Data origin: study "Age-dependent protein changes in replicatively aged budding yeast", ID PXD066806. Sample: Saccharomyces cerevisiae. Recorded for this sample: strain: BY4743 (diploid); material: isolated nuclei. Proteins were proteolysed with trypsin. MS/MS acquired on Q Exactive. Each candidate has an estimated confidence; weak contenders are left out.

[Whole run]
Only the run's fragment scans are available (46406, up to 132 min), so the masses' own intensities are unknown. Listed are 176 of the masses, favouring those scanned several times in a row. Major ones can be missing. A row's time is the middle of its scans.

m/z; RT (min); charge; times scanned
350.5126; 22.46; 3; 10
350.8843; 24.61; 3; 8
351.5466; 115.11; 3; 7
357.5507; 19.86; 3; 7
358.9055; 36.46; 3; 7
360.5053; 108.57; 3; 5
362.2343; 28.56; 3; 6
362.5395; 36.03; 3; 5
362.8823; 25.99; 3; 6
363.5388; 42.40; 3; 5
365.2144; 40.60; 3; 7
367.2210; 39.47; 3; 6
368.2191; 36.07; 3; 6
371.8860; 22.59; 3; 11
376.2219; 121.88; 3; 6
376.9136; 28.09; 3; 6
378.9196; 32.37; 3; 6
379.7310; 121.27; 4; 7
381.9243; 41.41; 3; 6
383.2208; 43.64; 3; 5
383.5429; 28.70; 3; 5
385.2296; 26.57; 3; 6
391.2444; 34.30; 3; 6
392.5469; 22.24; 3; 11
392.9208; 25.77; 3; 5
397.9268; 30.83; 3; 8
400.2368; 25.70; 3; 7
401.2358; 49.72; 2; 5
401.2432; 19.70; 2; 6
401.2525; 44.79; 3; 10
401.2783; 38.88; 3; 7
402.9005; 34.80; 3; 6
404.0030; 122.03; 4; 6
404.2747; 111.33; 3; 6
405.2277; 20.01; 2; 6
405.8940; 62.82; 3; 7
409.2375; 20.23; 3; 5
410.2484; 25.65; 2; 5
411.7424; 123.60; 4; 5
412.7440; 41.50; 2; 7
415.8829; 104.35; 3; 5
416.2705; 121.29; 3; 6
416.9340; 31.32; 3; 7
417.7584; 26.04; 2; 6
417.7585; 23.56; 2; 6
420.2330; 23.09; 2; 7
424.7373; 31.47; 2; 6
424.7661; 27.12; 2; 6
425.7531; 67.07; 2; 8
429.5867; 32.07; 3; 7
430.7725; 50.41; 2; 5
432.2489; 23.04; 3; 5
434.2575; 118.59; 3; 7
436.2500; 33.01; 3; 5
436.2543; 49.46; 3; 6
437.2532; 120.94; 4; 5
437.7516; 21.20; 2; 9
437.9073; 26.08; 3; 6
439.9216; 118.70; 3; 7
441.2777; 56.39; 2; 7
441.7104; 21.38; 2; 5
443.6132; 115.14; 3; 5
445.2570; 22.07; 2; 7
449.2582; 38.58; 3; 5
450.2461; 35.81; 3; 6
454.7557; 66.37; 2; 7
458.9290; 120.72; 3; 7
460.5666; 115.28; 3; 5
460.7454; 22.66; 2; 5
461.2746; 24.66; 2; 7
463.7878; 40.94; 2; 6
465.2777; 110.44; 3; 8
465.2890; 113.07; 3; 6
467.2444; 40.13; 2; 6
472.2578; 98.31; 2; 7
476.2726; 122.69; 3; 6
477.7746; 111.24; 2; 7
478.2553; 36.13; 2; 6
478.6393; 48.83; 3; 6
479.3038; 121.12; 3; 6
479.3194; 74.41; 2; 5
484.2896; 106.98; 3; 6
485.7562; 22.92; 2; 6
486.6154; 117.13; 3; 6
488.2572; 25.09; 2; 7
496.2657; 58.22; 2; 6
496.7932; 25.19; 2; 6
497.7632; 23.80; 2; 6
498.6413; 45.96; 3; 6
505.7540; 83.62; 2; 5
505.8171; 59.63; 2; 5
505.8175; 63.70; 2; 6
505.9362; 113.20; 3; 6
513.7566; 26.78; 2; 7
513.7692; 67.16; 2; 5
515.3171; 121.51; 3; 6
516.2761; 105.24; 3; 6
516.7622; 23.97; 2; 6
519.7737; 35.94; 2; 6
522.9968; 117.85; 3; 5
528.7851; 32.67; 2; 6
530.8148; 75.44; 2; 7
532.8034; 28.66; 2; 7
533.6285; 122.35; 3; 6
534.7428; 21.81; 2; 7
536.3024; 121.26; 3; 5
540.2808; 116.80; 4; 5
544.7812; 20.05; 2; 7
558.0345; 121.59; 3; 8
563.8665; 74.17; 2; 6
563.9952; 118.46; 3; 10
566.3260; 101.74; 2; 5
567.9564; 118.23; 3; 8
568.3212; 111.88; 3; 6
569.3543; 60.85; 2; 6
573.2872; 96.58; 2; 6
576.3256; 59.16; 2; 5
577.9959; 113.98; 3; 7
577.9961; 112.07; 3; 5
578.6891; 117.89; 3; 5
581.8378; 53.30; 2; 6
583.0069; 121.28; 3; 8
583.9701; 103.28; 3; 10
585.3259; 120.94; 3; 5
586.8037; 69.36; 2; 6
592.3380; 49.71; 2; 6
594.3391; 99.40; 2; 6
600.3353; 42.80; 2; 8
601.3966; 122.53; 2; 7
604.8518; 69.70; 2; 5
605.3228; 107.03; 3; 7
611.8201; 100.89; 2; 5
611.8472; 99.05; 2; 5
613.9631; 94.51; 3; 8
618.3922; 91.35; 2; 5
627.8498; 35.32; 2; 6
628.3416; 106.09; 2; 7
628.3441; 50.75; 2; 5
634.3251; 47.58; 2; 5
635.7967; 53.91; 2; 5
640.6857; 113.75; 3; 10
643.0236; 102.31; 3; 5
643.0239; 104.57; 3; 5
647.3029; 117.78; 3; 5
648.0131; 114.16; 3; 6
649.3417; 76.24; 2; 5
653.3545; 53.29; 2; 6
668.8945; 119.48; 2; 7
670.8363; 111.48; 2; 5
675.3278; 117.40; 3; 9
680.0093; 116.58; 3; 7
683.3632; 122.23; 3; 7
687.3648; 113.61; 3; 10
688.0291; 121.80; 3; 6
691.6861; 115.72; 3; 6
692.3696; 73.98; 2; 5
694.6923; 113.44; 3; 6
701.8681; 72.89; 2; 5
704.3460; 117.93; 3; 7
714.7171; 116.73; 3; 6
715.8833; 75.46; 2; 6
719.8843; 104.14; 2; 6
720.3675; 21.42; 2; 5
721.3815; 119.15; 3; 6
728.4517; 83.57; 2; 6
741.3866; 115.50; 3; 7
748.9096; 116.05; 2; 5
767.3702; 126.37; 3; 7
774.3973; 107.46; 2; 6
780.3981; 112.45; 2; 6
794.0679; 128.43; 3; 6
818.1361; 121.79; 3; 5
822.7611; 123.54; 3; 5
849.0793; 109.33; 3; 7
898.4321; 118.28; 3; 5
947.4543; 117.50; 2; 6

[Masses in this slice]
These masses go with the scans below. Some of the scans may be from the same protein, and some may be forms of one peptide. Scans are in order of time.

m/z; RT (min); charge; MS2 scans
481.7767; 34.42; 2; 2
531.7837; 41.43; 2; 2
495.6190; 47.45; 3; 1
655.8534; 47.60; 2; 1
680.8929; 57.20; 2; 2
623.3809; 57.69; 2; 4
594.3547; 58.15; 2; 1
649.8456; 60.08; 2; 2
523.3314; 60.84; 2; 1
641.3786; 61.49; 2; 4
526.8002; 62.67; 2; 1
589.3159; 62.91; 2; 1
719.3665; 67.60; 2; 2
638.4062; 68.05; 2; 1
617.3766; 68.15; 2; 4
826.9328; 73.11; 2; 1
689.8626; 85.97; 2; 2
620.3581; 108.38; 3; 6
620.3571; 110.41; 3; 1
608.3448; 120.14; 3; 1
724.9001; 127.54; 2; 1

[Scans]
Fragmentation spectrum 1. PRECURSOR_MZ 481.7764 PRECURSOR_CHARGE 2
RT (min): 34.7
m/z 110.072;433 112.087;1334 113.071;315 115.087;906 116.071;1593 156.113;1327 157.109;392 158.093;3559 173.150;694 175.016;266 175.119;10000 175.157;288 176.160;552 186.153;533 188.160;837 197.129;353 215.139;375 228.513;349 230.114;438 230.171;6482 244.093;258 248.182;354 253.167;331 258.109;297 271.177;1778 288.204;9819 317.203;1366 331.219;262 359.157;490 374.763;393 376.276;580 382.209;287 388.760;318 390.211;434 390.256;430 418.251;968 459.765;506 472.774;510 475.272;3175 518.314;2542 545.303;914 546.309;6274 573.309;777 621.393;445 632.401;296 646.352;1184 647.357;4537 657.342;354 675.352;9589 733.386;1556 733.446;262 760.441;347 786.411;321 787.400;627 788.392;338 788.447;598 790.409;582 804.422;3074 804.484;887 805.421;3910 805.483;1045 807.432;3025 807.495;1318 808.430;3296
Identified fragments:
175.119 → y1+
288.204 → y2+
545.303 → y5+
646.352 → y6+
317.203 → b1+
418.251 → b2+
475.272 → b3+
546.309 → b4+
675.352 → b5+
157.109 → y1-H2O+
158.093 → y1-NH3+
271.177 → y2-NH3+
657.342 → b5-H2O+
390.256 → a2+
518.314 → a4+
647.357 → a5+
472.774 → prec-H2O++
230.114 → TGA internal
258.109 → GAE internal
359.157 → TGAE internal
112.087 → immonium R-NH3
230.171 → intact tag
Best candidate: (tmt)-STGAELR (confidence 98%)
From: 26S proteasome regulatory subunit 7 homolog (RPT1, P33299)

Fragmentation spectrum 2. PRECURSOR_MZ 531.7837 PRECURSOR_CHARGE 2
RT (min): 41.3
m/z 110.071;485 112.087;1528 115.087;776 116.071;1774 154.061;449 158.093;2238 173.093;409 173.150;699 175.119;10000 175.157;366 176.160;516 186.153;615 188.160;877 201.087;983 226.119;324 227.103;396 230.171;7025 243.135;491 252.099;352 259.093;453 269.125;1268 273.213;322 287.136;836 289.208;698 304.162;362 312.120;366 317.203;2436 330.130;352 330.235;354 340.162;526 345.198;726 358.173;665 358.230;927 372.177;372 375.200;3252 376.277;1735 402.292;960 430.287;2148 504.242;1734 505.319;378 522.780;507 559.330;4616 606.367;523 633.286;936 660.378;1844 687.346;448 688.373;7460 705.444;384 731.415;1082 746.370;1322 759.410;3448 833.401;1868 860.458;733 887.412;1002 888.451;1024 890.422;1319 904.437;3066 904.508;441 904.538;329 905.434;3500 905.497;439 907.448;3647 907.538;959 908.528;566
Identified fragments:
175.119 → y1+
304.162 → y2+
375.200 → y3+
504.242 → y4+
633.286 → y5+
746.370 → y6+
317.203 → b1+
430.287 → b2+
559.330 → b3+
688.373 → b4+
759.410 → b5+
888.451 → b6+
158.093 → y1-NH3+
287.136 → y2-NH3+
358.173 → y3-NH3+
289.208 → a1+
402.292 → a2+
660.378 → a4+
731.415 → a5+
860.458 → a6+
522.780 → prec-H2O++
173.093 → EA-CO internal
201.087 → EA internal
243.135 → IE internal
259.093 → EE internal
312.120 → EEA-H2O internal
330.130 → EEA internal
372.177 → IEE internal
112.087 → immonium R-NH3
230.171 → intact tag
Best candidate: (tmt)-SIEEAER (confidence 99%)
From: SRP-independent targeting protein 3 (PHO88, P38264)

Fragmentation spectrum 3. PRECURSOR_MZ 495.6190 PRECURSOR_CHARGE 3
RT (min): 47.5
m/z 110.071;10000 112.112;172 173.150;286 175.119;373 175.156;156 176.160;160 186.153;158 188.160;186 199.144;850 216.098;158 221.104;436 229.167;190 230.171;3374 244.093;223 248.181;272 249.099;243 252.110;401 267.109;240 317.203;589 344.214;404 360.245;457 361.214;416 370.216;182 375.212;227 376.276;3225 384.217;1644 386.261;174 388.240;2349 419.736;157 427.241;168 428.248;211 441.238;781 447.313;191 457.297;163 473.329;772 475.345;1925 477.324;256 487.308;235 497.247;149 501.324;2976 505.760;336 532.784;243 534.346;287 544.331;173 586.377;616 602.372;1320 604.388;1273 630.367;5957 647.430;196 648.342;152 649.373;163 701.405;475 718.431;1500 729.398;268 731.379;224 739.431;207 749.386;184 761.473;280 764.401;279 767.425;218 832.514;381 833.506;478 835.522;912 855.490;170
Identified fragments:
376.276 → y1+
475.345 → y2+
604.388 → y3+
718.431 → y4+
855.490 → y5+
428.248 → y5++
317.203 → b1+
388.240 → b2+
501.324 → b3+
630.367 → b4+
767.425 → b5+
384.217 → b5++
441.238 → b6++
505.760 → b7++
586.377 → y3-H2O+
701.405 → y4-NH3+
419.736 → y5-NH3++
375.212 → b5-H2O++
497.247 → b7-NH3++
360.245 → a2+
473.329 → a3+
602.372 → a4+
739.431 → a5+
216.098 → NE-CO internal
244.093 → NE internal
249.099 → EH-H2O internal
252.110 → HN internal
267.109 → EH internal
110.071 → immonium H
230.171 → intact tag
Best candidate: (tmt)-SALEHNEVK(tmt) (confidence 99%)
From: SRP-independent targeting protein 3 (PHO88, P38264)

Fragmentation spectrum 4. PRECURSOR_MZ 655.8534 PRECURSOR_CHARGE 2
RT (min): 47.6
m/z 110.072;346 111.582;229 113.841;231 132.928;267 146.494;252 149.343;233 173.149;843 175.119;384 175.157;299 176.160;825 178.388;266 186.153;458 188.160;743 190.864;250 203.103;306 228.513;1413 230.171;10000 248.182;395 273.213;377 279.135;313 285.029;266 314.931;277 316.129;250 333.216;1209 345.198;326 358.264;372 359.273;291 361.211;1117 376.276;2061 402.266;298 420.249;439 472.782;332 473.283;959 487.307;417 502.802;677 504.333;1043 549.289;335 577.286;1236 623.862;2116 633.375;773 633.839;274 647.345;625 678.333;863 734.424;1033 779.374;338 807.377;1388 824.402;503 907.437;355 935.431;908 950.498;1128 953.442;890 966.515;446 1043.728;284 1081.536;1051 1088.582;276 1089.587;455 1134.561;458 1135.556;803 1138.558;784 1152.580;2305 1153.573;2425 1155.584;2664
Identified fragments:
376.276 → y1+
504.333 → y2+
633.375 → y3+
734.424 → y4+
950.498 → y6+
361.211 → b1+
577.286 → b3+
678.333 → b4+
807.377 → b5+
935.431 → b6+
358.264 → y1-H2O+
487.307 → y2-NH3+
333.216 → a1+
420.249 → a2+
549.289 → a3+
907.437 → a6+
647.345 → prec-NH3++
230.171 → intact tag
Best candidate: (tmt)-MSETEQK(tmt) (confidence 95%)
From: Myosin-2 (MYO2, P19524)

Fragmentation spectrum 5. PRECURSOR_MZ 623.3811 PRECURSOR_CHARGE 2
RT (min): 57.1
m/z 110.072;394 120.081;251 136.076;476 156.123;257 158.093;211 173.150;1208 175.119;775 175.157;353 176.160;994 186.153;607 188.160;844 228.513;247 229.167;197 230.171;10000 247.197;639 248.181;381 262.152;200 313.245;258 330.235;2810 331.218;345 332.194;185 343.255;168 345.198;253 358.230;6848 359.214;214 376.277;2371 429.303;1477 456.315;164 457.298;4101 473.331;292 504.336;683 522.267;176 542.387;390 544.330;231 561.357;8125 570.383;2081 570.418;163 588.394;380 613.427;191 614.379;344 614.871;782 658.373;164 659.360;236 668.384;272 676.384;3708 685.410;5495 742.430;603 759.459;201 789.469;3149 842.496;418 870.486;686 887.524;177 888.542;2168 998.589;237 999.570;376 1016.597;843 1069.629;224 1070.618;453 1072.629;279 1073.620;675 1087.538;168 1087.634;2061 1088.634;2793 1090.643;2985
Identified fragments:
676.384 → y4+
789.469 → y5+
888.542 → y6+
358.230 → b1+
457.298 → b2+
570.383 → b3+
658.373 → y4-H2O+
659.360 → y4-NH3+
330.235 → a1+
429.303 → a2+
542.387 → a3+
614.379 → prec-H2O++
614.871 → prec-NH3++
230.171 → intact tag
Best candidate: (tmt)-QVLGNK(tmt)E (confidence 50%)
From: Nicotinamide/nicotinic acid mononucleotide adenylyltransferase 1 (NMA1, Q06178), if the peptide is right

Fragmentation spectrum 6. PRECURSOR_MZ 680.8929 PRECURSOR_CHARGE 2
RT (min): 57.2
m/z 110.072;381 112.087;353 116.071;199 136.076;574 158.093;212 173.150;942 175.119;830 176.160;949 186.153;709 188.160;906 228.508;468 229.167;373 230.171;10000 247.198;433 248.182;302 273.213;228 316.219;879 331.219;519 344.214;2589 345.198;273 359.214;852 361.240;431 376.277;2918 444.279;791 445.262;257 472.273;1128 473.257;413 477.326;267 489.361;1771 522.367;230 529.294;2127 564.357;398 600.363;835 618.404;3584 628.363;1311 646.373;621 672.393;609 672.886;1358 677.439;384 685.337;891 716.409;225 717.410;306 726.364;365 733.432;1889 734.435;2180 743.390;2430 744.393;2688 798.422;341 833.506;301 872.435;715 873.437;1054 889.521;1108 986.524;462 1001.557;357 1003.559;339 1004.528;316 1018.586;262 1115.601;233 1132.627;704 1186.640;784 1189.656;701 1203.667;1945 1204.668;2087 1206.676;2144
Identified fragments:
376.277 → y1+
489.361 → y2+
618.404 → y3+
733.432 → y4+
344.214 → b1+
628.363 → b4+
743.390 → b5+
872.435 → b6+
716.409 → y4-NH3+
726.364 → b5-NH3+
316.219 → a1+
230.171 → intact tag
Best candidate: (tmt)-NINGDELK(tmt) (confidence 75%)
From: Jmjc domain-containing histone demethylase (SCY_3036, A6ZQ75), if the peptide is right

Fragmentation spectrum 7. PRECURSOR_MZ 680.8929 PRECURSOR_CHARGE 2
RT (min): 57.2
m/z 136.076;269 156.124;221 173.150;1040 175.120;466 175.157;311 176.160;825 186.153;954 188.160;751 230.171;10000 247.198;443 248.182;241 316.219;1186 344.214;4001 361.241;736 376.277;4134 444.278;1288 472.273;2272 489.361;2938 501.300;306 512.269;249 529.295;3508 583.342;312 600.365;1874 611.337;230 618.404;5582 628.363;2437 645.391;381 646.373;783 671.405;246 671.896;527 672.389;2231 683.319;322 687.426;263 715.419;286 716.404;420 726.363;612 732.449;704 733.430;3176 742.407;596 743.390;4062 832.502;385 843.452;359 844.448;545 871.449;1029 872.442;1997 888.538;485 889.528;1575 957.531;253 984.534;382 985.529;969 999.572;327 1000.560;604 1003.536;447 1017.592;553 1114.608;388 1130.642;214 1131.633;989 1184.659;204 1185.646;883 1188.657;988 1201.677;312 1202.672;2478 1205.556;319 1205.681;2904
Identified fragments:
376.277 → y1+
489.361 → y2+
618.404 → y3+
733.430 → y4+
344.214 → b1+
628.363 → b4+
743.390 → b5+
872.442 → b6+
715.419 → y4-H2O+
716.404 → y4-NH3+
999.572 → y7-H2O+
1000.560 → y7-NH3+
611.337 → b4-NH3+
726.363 → b5-NH3+
316.219 → a1+
600.365 → a4+
671.896 → prec-H2O++
672.389 → prec-NH3++
230.171 → intact tag
Best candidate: (tmt)-NINGDELK(tmt) (confidence 80%)
From: Jmjc domain-containing histone demethylase (SCY_3036, A6ZQ75), if the peptide is right

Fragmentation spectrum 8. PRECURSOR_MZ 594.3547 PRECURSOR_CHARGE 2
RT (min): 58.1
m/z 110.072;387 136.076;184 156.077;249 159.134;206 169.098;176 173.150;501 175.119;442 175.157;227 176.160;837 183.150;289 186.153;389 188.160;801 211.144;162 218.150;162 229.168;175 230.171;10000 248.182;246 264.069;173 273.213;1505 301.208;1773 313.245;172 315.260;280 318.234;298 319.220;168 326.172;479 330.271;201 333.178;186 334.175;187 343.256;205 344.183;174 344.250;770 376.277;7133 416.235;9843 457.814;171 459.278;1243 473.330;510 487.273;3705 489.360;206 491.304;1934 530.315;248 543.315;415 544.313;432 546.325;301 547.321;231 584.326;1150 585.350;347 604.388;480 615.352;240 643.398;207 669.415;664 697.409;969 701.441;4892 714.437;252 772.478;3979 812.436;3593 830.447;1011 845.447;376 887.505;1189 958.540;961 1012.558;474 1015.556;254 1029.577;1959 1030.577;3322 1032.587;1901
Identified fragments:
376.277 → y1+
491.304 → y2+
604.388 → y3+
701.441 → y4+
772.478 → y5+
887.505 → y6+
301.208 → b1+
416.235 → b2+
487.273 → b3+
584.326 → b4+
697.409 → b5+
812.436 → b6+
273.213 → a1+
459.278 → a3+
669.415 → a5+
585.350 → prec-H2O++
169.098 → AP internal
183.150 → PI-CO internal
211.144 → PI internal
326.172 → PID internal
230.171 → intact tag
Best candidate: (tmt)-ADAPIDK(tmt) (confidence 99%)
From: Inorganic pyrophosphatase (IPP1, P00817)

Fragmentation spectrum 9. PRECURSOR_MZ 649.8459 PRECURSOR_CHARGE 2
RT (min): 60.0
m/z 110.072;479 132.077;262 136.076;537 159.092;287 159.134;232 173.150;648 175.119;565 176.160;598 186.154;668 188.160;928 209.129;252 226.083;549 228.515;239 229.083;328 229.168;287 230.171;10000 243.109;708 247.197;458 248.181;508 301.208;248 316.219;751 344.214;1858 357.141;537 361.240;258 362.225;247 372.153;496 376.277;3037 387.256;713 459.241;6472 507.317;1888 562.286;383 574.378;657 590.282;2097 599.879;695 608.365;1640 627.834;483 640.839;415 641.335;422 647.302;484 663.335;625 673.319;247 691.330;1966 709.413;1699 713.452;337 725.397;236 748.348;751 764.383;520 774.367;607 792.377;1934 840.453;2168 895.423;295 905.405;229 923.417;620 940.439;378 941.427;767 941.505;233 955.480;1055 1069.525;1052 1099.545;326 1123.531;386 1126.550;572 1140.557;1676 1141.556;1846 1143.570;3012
Identified fragments:
376.277 → y1+
507.317 → y2+
608.365 → y3+
709.413 → y4+
840.453 → y5+
955.480 → y6+
344.214 → b1+
459.241 → b2+
590.282 → b3+
691.330 → b4+
792.377 → b5+
923.417 → b6+
673.319 → b4-H2O+
774.367 → b5-H2O+
905.405 → b6-H2O+
316.219 → a1+
562.286 → a3+
663.335 → a4+
764.383 → a5+
895.423 → a6+
640.839 → prec-H2O++
641.335 → prec-NH3++
230.171 → intact tag
Best candidate: (tmt)-NDMTTMK(tmt) (confidence 99%)
From: SRP-independent targeting protein 3 (PHO88, P38264)

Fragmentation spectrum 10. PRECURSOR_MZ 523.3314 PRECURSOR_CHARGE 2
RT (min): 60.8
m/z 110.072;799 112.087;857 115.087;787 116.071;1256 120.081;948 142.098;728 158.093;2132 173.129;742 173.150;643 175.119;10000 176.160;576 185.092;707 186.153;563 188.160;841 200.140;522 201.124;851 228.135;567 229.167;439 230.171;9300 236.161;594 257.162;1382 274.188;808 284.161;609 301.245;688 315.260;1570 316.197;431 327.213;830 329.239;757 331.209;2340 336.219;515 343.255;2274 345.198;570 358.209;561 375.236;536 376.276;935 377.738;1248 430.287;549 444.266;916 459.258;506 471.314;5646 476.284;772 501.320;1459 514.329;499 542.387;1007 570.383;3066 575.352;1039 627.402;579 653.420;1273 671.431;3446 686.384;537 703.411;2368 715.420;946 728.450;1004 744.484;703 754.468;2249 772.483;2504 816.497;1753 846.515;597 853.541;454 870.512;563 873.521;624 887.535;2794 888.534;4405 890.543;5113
Identified fragments:
175.119 → y1+
274.188 → y2+
375.236 → y3+
476.284 → y4+
575.352 → y5+
703.411 → y6+
343.255 → b1+
471.314 → b2+
570.383 → b3+
671.431 → b4+
772.483 → b5+
158.093 → y1-NH3+
257.162 → y2-NH3+
358.209 → y3-NH3+
459.258 → y4-NH3+
686.384 → y6-NH3+
653.420 → b4-H2O+
754.468 → b5-H2O+
853.541 → b6-H2O+
315.260 → a1+
542.387 → a3+
744.484 → a5+
514.329 → prec-H2O++
173.129 → VT-CO internal
200.140 → QV-CO internal
201.124 → VT internal
228.135 → QV internal
112.087 → immonium R-NH3
230.171 → intact tag
Best candidate: (tmt)-LQVTTVR (confidence 99%)
From: SRP-independent targeting protein 3 (PHO88, P38264)

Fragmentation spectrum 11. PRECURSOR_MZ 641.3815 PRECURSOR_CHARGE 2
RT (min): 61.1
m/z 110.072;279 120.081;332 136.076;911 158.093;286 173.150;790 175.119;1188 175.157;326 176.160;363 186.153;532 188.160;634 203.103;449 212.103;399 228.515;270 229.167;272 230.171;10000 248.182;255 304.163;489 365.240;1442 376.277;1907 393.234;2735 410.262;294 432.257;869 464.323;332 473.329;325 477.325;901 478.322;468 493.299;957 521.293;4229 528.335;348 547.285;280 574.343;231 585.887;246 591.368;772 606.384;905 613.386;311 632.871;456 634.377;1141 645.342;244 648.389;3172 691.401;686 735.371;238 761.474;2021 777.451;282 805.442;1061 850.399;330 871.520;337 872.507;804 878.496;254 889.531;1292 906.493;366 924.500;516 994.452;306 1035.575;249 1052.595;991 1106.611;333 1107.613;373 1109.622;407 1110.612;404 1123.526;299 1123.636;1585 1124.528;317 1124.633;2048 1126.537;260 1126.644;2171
Identified fragments:
376.277 → y1+
477.325 → y2+
591.368 → y3+
648.389 → y4+
761.474 → y5+
889.531 → y6+
393.234 → b1+
521.293 → b2+
634.377 → b3+
691.401 → b4+
805.442 → b5+
906.493 → b6+
574.343 → y3-NH3+
871.520 → y6-H2O+
872.507 → y6-NH3+
365.240 → a1+
493.299 → a2+
606.384 → a3+
777.451 → a5+
878.496 → a6+
632.871 → prec-NH3++
136.076 → immonium Y
230.171 → intact tag
Best candidate: (tmt)-YQIGNTK(tmt) (confidence 85%)
From: Myosin-2 (MYO2, P19524) (or a close relative)

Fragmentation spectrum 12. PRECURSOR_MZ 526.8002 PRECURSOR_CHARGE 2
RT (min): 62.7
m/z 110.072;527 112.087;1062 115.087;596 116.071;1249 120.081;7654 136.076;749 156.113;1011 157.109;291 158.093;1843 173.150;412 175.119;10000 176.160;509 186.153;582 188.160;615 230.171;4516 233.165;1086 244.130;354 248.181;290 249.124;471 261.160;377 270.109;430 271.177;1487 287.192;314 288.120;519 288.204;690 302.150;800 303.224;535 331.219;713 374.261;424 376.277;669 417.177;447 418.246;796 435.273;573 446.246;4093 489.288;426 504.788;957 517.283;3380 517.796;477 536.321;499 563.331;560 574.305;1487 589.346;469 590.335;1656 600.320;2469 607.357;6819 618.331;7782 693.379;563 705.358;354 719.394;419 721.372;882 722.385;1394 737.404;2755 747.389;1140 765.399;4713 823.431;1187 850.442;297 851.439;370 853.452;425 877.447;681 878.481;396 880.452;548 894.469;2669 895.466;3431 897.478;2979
Identified fragments:
175.119 → y1+
288.204 → y2+
435.273 → y3+
536.321 → y4+
607.357 → y5+
722.385 → y6+
331.219 → b1+
446.246 → b2+
517.283 → b3+
618.331 → b4+
765.399 → b5+
878.481 → b6+
157.109 → y1-H2O+
158.093 → y1-NH3+
271.177 → y2-NH3+
589.346 → y5-H2O+
590.335 → y5-NH3+
705.358 → y6-NH3+
600.320 → b4-H2O+
747.389 → b5-H2O+
303.224 → a1+
489.288 → a3+
737.404 → a5+
517.796 → prec-H2O++
233.165 → FI-CO internal
249.124 → TF internal
261.160 → FI internal
270.109 → DAT-H2O internal
288.120 → DAT internal
112.087 → immonium R-NH3
120.081 → immonium F
230.171 → intact tag
Best candidate: (tmt)-TDATFIR (confidence 99%)
From: 26S proteasome regulatory subunit 7 homolog (RPT1, P33299)

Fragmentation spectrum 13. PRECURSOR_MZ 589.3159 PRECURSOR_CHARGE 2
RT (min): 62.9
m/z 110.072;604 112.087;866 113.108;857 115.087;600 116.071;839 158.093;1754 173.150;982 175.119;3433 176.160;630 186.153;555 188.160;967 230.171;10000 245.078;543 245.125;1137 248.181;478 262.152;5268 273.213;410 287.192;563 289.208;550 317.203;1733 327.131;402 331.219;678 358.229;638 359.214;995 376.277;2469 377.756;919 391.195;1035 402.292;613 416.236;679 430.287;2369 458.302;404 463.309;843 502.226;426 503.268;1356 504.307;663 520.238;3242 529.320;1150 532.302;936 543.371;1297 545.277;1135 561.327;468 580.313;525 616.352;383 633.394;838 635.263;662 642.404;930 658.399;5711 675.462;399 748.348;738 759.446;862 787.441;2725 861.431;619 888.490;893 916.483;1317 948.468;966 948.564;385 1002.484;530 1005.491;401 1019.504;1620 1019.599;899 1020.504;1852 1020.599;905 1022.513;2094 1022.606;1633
Identified fragments:
175.119 → y1+
262.152 → y2+
391.195 → y3+
520.238 → y4+
635.263 → y5+
748.348 → y6+
861.431 → y7+
317.203 → b1+
430.287 → b2+
543.371 → b3+
658.399 → b4+
787.441 → b5+
916.483 → b6+
158.093 → y1-NH3+
245.125 → y2-NH3+
502.226 → y4-H2O+
289.208 → a1+
402.292 → a2+
759.446 → a5+
888.490 → a6+
580.313 → prec-H2O++
245.078 → DE internal
112.087 → immonium R-NH3
230.171 → intact tag
Best candidate: (tmt)-SLLDEESR (confidence 99%)
From: Myosin-2 (MYO2, P19524) (or a close relative)

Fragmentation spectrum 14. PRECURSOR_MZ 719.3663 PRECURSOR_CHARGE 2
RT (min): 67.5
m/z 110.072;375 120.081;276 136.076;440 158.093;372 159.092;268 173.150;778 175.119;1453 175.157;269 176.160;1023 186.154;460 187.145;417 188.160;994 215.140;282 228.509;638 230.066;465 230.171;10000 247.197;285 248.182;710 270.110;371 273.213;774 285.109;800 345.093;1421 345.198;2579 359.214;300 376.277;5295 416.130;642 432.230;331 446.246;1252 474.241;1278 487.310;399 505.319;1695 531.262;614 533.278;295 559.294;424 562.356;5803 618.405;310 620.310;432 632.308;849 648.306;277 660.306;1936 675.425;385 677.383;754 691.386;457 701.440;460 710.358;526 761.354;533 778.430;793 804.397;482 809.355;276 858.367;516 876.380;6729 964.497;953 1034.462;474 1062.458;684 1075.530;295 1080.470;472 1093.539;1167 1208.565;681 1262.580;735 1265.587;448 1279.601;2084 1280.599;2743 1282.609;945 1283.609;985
Identified fragments:
376.277 → y1+
562.356 → y2+
677.383 → y3+
778.430 → y4+
964.497 → y6+
1093.539 → y7+
345.198 → b1+
474.241 → b2+
531.262 → b3+
660.306 → b4+
761.354 → b5+
876.380 → b6+
1062.458 → b7+
1075.530 → y7-H2O+
858.367 → b6-H2O+
446.246 → a2+
632.308 → a4+
1034.462 → a7+
710.358 → prec-H2O++
159.092 → immonium W
230.171 → intact tag
Best candidate: (tmt)-DEGETDWK(tmt) (confidence 99%)
From: Inorganic pyrophosphatase (IPP1, P00817)

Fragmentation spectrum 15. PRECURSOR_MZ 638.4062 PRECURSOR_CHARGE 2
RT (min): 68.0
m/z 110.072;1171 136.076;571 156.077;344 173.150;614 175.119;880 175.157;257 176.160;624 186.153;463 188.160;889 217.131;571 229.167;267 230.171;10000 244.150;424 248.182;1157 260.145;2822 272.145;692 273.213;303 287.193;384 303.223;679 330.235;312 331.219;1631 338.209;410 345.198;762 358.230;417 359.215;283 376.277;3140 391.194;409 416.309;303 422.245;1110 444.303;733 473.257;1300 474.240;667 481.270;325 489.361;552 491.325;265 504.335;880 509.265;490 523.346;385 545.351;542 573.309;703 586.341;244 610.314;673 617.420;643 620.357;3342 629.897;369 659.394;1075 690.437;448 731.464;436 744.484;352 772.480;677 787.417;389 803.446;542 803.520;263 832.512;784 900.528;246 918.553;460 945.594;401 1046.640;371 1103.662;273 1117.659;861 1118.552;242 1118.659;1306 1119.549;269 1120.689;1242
Identified fragments:
376.277 → y1+
504.335 → y2+
617.420 → y3+
731.464 → y4+
832.512 → y5+
945.594 → y6+
331.219 → b1+
444.303 → b2+
545.351 → b3+
659.394 → b4+
772.480 → b5+
303.223 → a1+
416.309 → a2+
744.484 → a5+
629.897 → prec-NH3++
230.171 → intact tag
Best candidate: (tmt)-TITNLQK(tmt) (confidence 99%)
From: Myosin-2 (MYO2, P19524)

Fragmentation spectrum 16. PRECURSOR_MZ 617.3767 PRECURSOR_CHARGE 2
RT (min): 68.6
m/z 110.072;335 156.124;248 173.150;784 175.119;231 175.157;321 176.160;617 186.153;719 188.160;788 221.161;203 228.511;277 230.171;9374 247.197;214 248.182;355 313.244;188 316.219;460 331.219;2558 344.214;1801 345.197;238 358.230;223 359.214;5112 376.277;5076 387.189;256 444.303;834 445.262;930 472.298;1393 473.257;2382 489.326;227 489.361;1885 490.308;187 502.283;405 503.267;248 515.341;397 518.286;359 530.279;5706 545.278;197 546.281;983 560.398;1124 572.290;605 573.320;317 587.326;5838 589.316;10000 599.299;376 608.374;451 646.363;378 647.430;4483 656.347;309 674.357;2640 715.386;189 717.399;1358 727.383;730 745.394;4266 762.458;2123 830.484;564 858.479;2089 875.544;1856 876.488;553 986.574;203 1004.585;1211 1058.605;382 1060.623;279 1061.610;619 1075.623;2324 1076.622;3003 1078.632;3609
Identified fragments:
376.277 → y1+
489.361 → y2+
560.398 → y3+
647.430 → y4+
762.458 → y5+
875.544 → y6+
359.214 → b1+
472.298 → b2+
587.326 → b3+
674.357 → b4+
745.394 → b5+
858.479 → b6+
656.347 → b4-H2O+
727.383 → b5-H2O+
331.219 → a1+
444.303 → a2+
646.363 → a4+
717.399 → a5+
830.484 → a6+
608.374 → prec-H2O++
387.189 → IDSA internal
230.171 → intact tag
Best candidate: (tmt)-EIDSAIK(tmt) (confidence 99%)
From: SRP-independent targeting protein 3 (PHO88, P38264)

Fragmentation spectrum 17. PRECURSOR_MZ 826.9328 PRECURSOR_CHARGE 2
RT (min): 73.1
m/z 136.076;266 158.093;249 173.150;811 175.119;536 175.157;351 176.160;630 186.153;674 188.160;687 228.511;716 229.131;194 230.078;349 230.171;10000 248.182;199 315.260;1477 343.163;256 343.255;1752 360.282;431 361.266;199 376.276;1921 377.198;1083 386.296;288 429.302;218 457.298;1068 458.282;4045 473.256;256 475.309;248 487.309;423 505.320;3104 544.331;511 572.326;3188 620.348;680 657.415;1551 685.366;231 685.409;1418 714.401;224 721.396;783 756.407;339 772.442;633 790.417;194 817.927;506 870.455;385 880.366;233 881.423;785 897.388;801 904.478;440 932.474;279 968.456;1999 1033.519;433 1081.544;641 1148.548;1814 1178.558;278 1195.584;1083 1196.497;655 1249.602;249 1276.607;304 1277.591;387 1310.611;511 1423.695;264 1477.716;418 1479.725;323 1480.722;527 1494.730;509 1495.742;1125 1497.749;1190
Identified fragments:
376.276 → y1+
505.320 → y2+
620.348 → y3+
721.396 → y4+
881.423 → y5+
968.456 → y6+
1081.544 → y7+
1195.584 → y8+
1310.611 → y9+
343.255 → b1+
458.282 → b2+
572.326 → b3+
685.409 → b4+
772.442 → b5+
932.474 → b6+
1033.519 → b7+
1148.548 → b8+
1277.591 → b9+
487.309 → y2-H2O+
1178.558 → y8-NH3+
315.260 → a1+
544.331 → a3+
657.415 → a4+
904.478 → a6+
1249.602 → a9+
817.927 → prec-H2O++
230.078 → DN internal
343.163 → DNI internal
230.171 → intact tag
Best candidate: (tmt)-LDNISC(cam)TDEK(tmt) (confidence 99%)
From: LSM complex subunit LSM2 (LSM2, P38203)

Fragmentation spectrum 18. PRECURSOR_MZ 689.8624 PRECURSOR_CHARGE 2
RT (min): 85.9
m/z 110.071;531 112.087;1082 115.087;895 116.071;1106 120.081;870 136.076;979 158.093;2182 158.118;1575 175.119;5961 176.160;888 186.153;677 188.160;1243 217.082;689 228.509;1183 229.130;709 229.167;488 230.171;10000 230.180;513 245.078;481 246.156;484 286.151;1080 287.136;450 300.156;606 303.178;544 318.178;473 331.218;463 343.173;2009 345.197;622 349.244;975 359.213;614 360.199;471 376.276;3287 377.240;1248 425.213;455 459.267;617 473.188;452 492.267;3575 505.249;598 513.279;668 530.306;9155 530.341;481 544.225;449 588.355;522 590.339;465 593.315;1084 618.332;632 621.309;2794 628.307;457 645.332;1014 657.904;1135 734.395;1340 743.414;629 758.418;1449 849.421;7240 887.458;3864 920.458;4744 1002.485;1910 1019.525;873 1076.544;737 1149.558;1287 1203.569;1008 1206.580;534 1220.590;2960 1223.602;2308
Identified fragments:
175.119 → y1+
246.156 → y2+
303.178 → y3+
360.199 → y4+
459.267 → y5+
530.306 → y6+
645.332 → y7+
758.418 → y8+
887.458 → y9+
1002.485 → y10+
377.240 → b1+
492.267 → b2+
621.309 → b3+
734.395 → b4+
849.421 → b5+
920.458 → b6+
1019.525 → b7+
1076.544 → b8+
158.093 → y1-NH3+
229.130 → y2-NH3+
286.151 → y3-NH3+
343.173 → y4-NH3+
513.279 → y6-NH3+
628.307 → y7-NH3+
349.244 → a1+
593.315 → a3+
217.082 → DE-CO internal
245.078 → DE internal
300.156 → IDA internal
473.188 → DEID internal
112.087 → immonium R-NH3
120.081 → immonium F
230.171 → intact tag
Best candidate: (tmt)-FDEIDAVGGAR (confidence 99%)
From: 26S proteasome regulatory subunit 7 homolog (RPT1, P33299)

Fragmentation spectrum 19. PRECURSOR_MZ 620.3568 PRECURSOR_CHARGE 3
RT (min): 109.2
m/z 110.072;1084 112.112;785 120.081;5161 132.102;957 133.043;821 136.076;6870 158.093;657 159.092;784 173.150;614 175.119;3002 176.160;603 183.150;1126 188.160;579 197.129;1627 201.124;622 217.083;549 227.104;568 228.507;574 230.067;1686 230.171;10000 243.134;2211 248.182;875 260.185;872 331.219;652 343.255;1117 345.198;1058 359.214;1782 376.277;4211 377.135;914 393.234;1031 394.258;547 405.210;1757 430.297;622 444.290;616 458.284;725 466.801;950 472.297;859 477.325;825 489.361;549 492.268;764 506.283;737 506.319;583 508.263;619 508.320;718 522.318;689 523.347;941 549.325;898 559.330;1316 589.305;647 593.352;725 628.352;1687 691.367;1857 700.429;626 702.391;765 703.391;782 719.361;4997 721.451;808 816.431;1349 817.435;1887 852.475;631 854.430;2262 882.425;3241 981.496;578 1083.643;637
Identified fragments:
376.277 → y1+
477.325 → y2+
522.318 → y7++
359.214 → b1+
589.305 → b3+
702.391 → b4+
816.431 → b5+
331.219 → a1+
230.171 → intact tag
Best candidate: (tmt)-EETLNPIIQDTK(tmt) (confidence 90%)
From: Inorganic pyrophosphatase (IPP1, P00817)

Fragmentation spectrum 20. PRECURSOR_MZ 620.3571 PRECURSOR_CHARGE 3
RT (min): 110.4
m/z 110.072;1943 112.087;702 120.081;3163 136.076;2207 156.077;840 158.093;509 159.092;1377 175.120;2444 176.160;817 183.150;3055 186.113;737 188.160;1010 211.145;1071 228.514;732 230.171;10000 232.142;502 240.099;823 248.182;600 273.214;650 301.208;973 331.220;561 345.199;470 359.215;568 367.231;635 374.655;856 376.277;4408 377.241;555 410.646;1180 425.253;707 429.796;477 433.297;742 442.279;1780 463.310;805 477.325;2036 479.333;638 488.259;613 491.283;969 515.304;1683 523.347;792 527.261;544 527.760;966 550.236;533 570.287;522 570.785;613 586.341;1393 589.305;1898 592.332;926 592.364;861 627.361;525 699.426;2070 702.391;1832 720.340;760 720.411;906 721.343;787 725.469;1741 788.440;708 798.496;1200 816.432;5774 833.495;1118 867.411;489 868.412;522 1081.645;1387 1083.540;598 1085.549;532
Same precursor as scan 19. Recurring here: scan 19's b1+, b3+, b4+, b5+, y1+ and y2+.
Identified fragments:
376.277 → y1+
477.325 → y2+
720.411 → y4+
833.495 → y5+
359.215 → b1+
488.259 → b2+
589.305 → b3+
702.391 → b4+
816.432 → b5+
331.220 → a1+
788.440 → a5+
230.171 → intact tag
Best candidate: (tmt)-EETLNPIIQDTK(tmt) (confidence 99%)
From: Inorganic pyrophosphatase (IPP1, P00817)

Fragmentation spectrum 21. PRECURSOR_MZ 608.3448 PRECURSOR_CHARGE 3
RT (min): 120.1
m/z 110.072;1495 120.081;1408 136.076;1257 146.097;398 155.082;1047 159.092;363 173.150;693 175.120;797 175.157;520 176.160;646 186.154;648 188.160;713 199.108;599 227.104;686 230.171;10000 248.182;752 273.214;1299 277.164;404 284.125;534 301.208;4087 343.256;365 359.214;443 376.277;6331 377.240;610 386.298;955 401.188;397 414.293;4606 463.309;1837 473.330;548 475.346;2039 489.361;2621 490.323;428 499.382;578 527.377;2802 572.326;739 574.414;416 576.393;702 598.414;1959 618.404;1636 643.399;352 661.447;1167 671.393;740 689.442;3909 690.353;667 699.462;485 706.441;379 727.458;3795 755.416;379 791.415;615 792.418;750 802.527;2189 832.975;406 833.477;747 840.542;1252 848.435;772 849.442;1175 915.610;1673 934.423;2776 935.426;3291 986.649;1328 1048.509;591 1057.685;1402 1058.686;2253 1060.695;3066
Identified fragments:
376.277 → y1+
475.346 → y2+
574.414 → y3+
661.447 → y4+
359.214 → b1+
690.353 → b4+
934.423 → b6+
230.171 → intact tag
935.426 → b6+ isotope
Best candidate: (tmt)-ETTEEDIISVVK(tmt) isolated at M+2 (confidence 80%)
From: Myosin-2 (MYO2, P19524), if the peptide is right

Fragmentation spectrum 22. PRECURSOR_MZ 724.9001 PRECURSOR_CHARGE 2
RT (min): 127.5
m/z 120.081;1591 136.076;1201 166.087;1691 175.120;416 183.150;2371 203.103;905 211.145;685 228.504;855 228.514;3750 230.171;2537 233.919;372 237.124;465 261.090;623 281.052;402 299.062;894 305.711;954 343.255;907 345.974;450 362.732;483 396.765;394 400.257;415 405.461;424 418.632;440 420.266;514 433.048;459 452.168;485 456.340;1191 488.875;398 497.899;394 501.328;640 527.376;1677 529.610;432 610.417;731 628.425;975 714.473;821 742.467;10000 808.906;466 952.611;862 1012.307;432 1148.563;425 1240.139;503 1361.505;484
Identified fragments:
166.087 → y1+
237.124 → y2+
343.255 → b1+
456.340 → b2+
527.376 → b3+
628.425 → b4+
742.467 → b5+
952.611 → b7+
610.417 → b4-H2O+
714.473 → a5+
183.150 → PI-CO internal
211.145 → PI internal
261.090 → ME internal
120.081 → immonium F
230.171 → intact tag
Best candidate: (tmt)-ILATNPIMEAF (confidence 99%)
From: Myosin-2 (MYO2, P19524) (or a close relative)

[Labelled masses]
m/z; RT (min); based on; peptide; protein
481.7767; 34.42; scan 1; (tmt)-STGAELR; RPT1
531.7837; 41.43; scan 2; (tmt)-SIEEAER; PHO88
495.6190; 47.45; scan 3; (tmt)-SALEHNEVK(tmt); PHO88
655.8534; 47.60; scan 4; (tmt)-MSETEQK(tmt); MYO2
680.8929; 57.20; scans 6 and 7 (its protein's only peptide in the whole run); (tmt)-NINGDELK(tmt) (uncertain); Jmjc domain-containing histone demethylase (A6ZQ75), if the peptide is right (rests on one peptide)
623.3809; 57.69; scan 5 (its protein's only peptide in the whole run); (tmt)-QVLGNK(tmt)E (only a guess); NMA1, if the peptide is right (rests on one peptide)
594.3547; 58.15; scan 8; (tmt)-ADAPIDK(tmt); IPP1
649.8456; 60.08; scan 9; (tmt)-NDMTTMK(tmt); PHO88
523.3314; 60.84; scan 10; (tmt)-LQVTTVR; PHO88
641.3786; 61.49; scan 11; (tmt)-YQIGNTK(tmt); MYO2 (or a close relative)
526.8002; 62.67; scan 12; (tmt)-TDATFIR; RPT1
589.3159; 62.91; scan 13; (tmt)-SLLDEESR; MYO2 (or a close relative)
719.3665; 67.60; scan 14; (tmt)-DEGETDWK(tmt); IPP1
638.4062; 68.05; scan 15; (tmt)-TITNLQK(tmt); MYO2
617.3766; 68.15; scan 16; (tmt)-EIDSAIK(tmt); PHO88
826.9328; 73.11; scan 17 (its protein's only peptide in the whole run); (tmt)-LDNISC(cam)TDEK(tmt); LSM2 (rests on one peptide)
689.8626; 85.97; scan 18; (tmt)-FDEIDAVGGAR; RPT1
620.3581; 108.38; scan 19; (tmt)-EETLNPIIQDTK(tmt); IPP1
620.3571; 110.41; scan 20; (tmt)-EETLNPIIQDTK(tmt); IPP1
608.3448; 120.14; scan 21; (tmt)-ETTEEDIISVVK(tmt) isolated at M+2 (uncertain); MYO2, if the peptide is right
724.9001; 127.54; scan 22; (tmt)-ILATNPIMEAF; MYO2 (or a close relative)

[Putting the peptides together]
- Scans 1, 12 and 18: 3 peptides of 26S proteasome regulatory subunit 7 homolog (RPT1, P33299). These scans cover residues 267-273, 308-318 and 414-420 of its 467 residues.
- Scans 2, 3, 9, 10 and 16: 5 peptides of SRP-independent targeting protein 3 (PHO88, P38264). These scans cover residues 58-64, 79-85, 91-97, 129-137 and 173-179 of its 188 residues.
- Scans 4, 11, 13, 15 and 22: 5 peptides of Myosin-2 (MYO2, P19524). These scans cover residues 198-215, 518-525, 759-765 and 858-864 of its 1574 residues. 3 of the peptides could also come from a close relative. Scan 21 may belong here too.
- Scans 8, 14, 19 and 20: 3 peptides of Inorganic pyrophosphatase (IPP1, P00817). These scans cover residues 63-74, 148-155 and 269-275 of its 287 residues.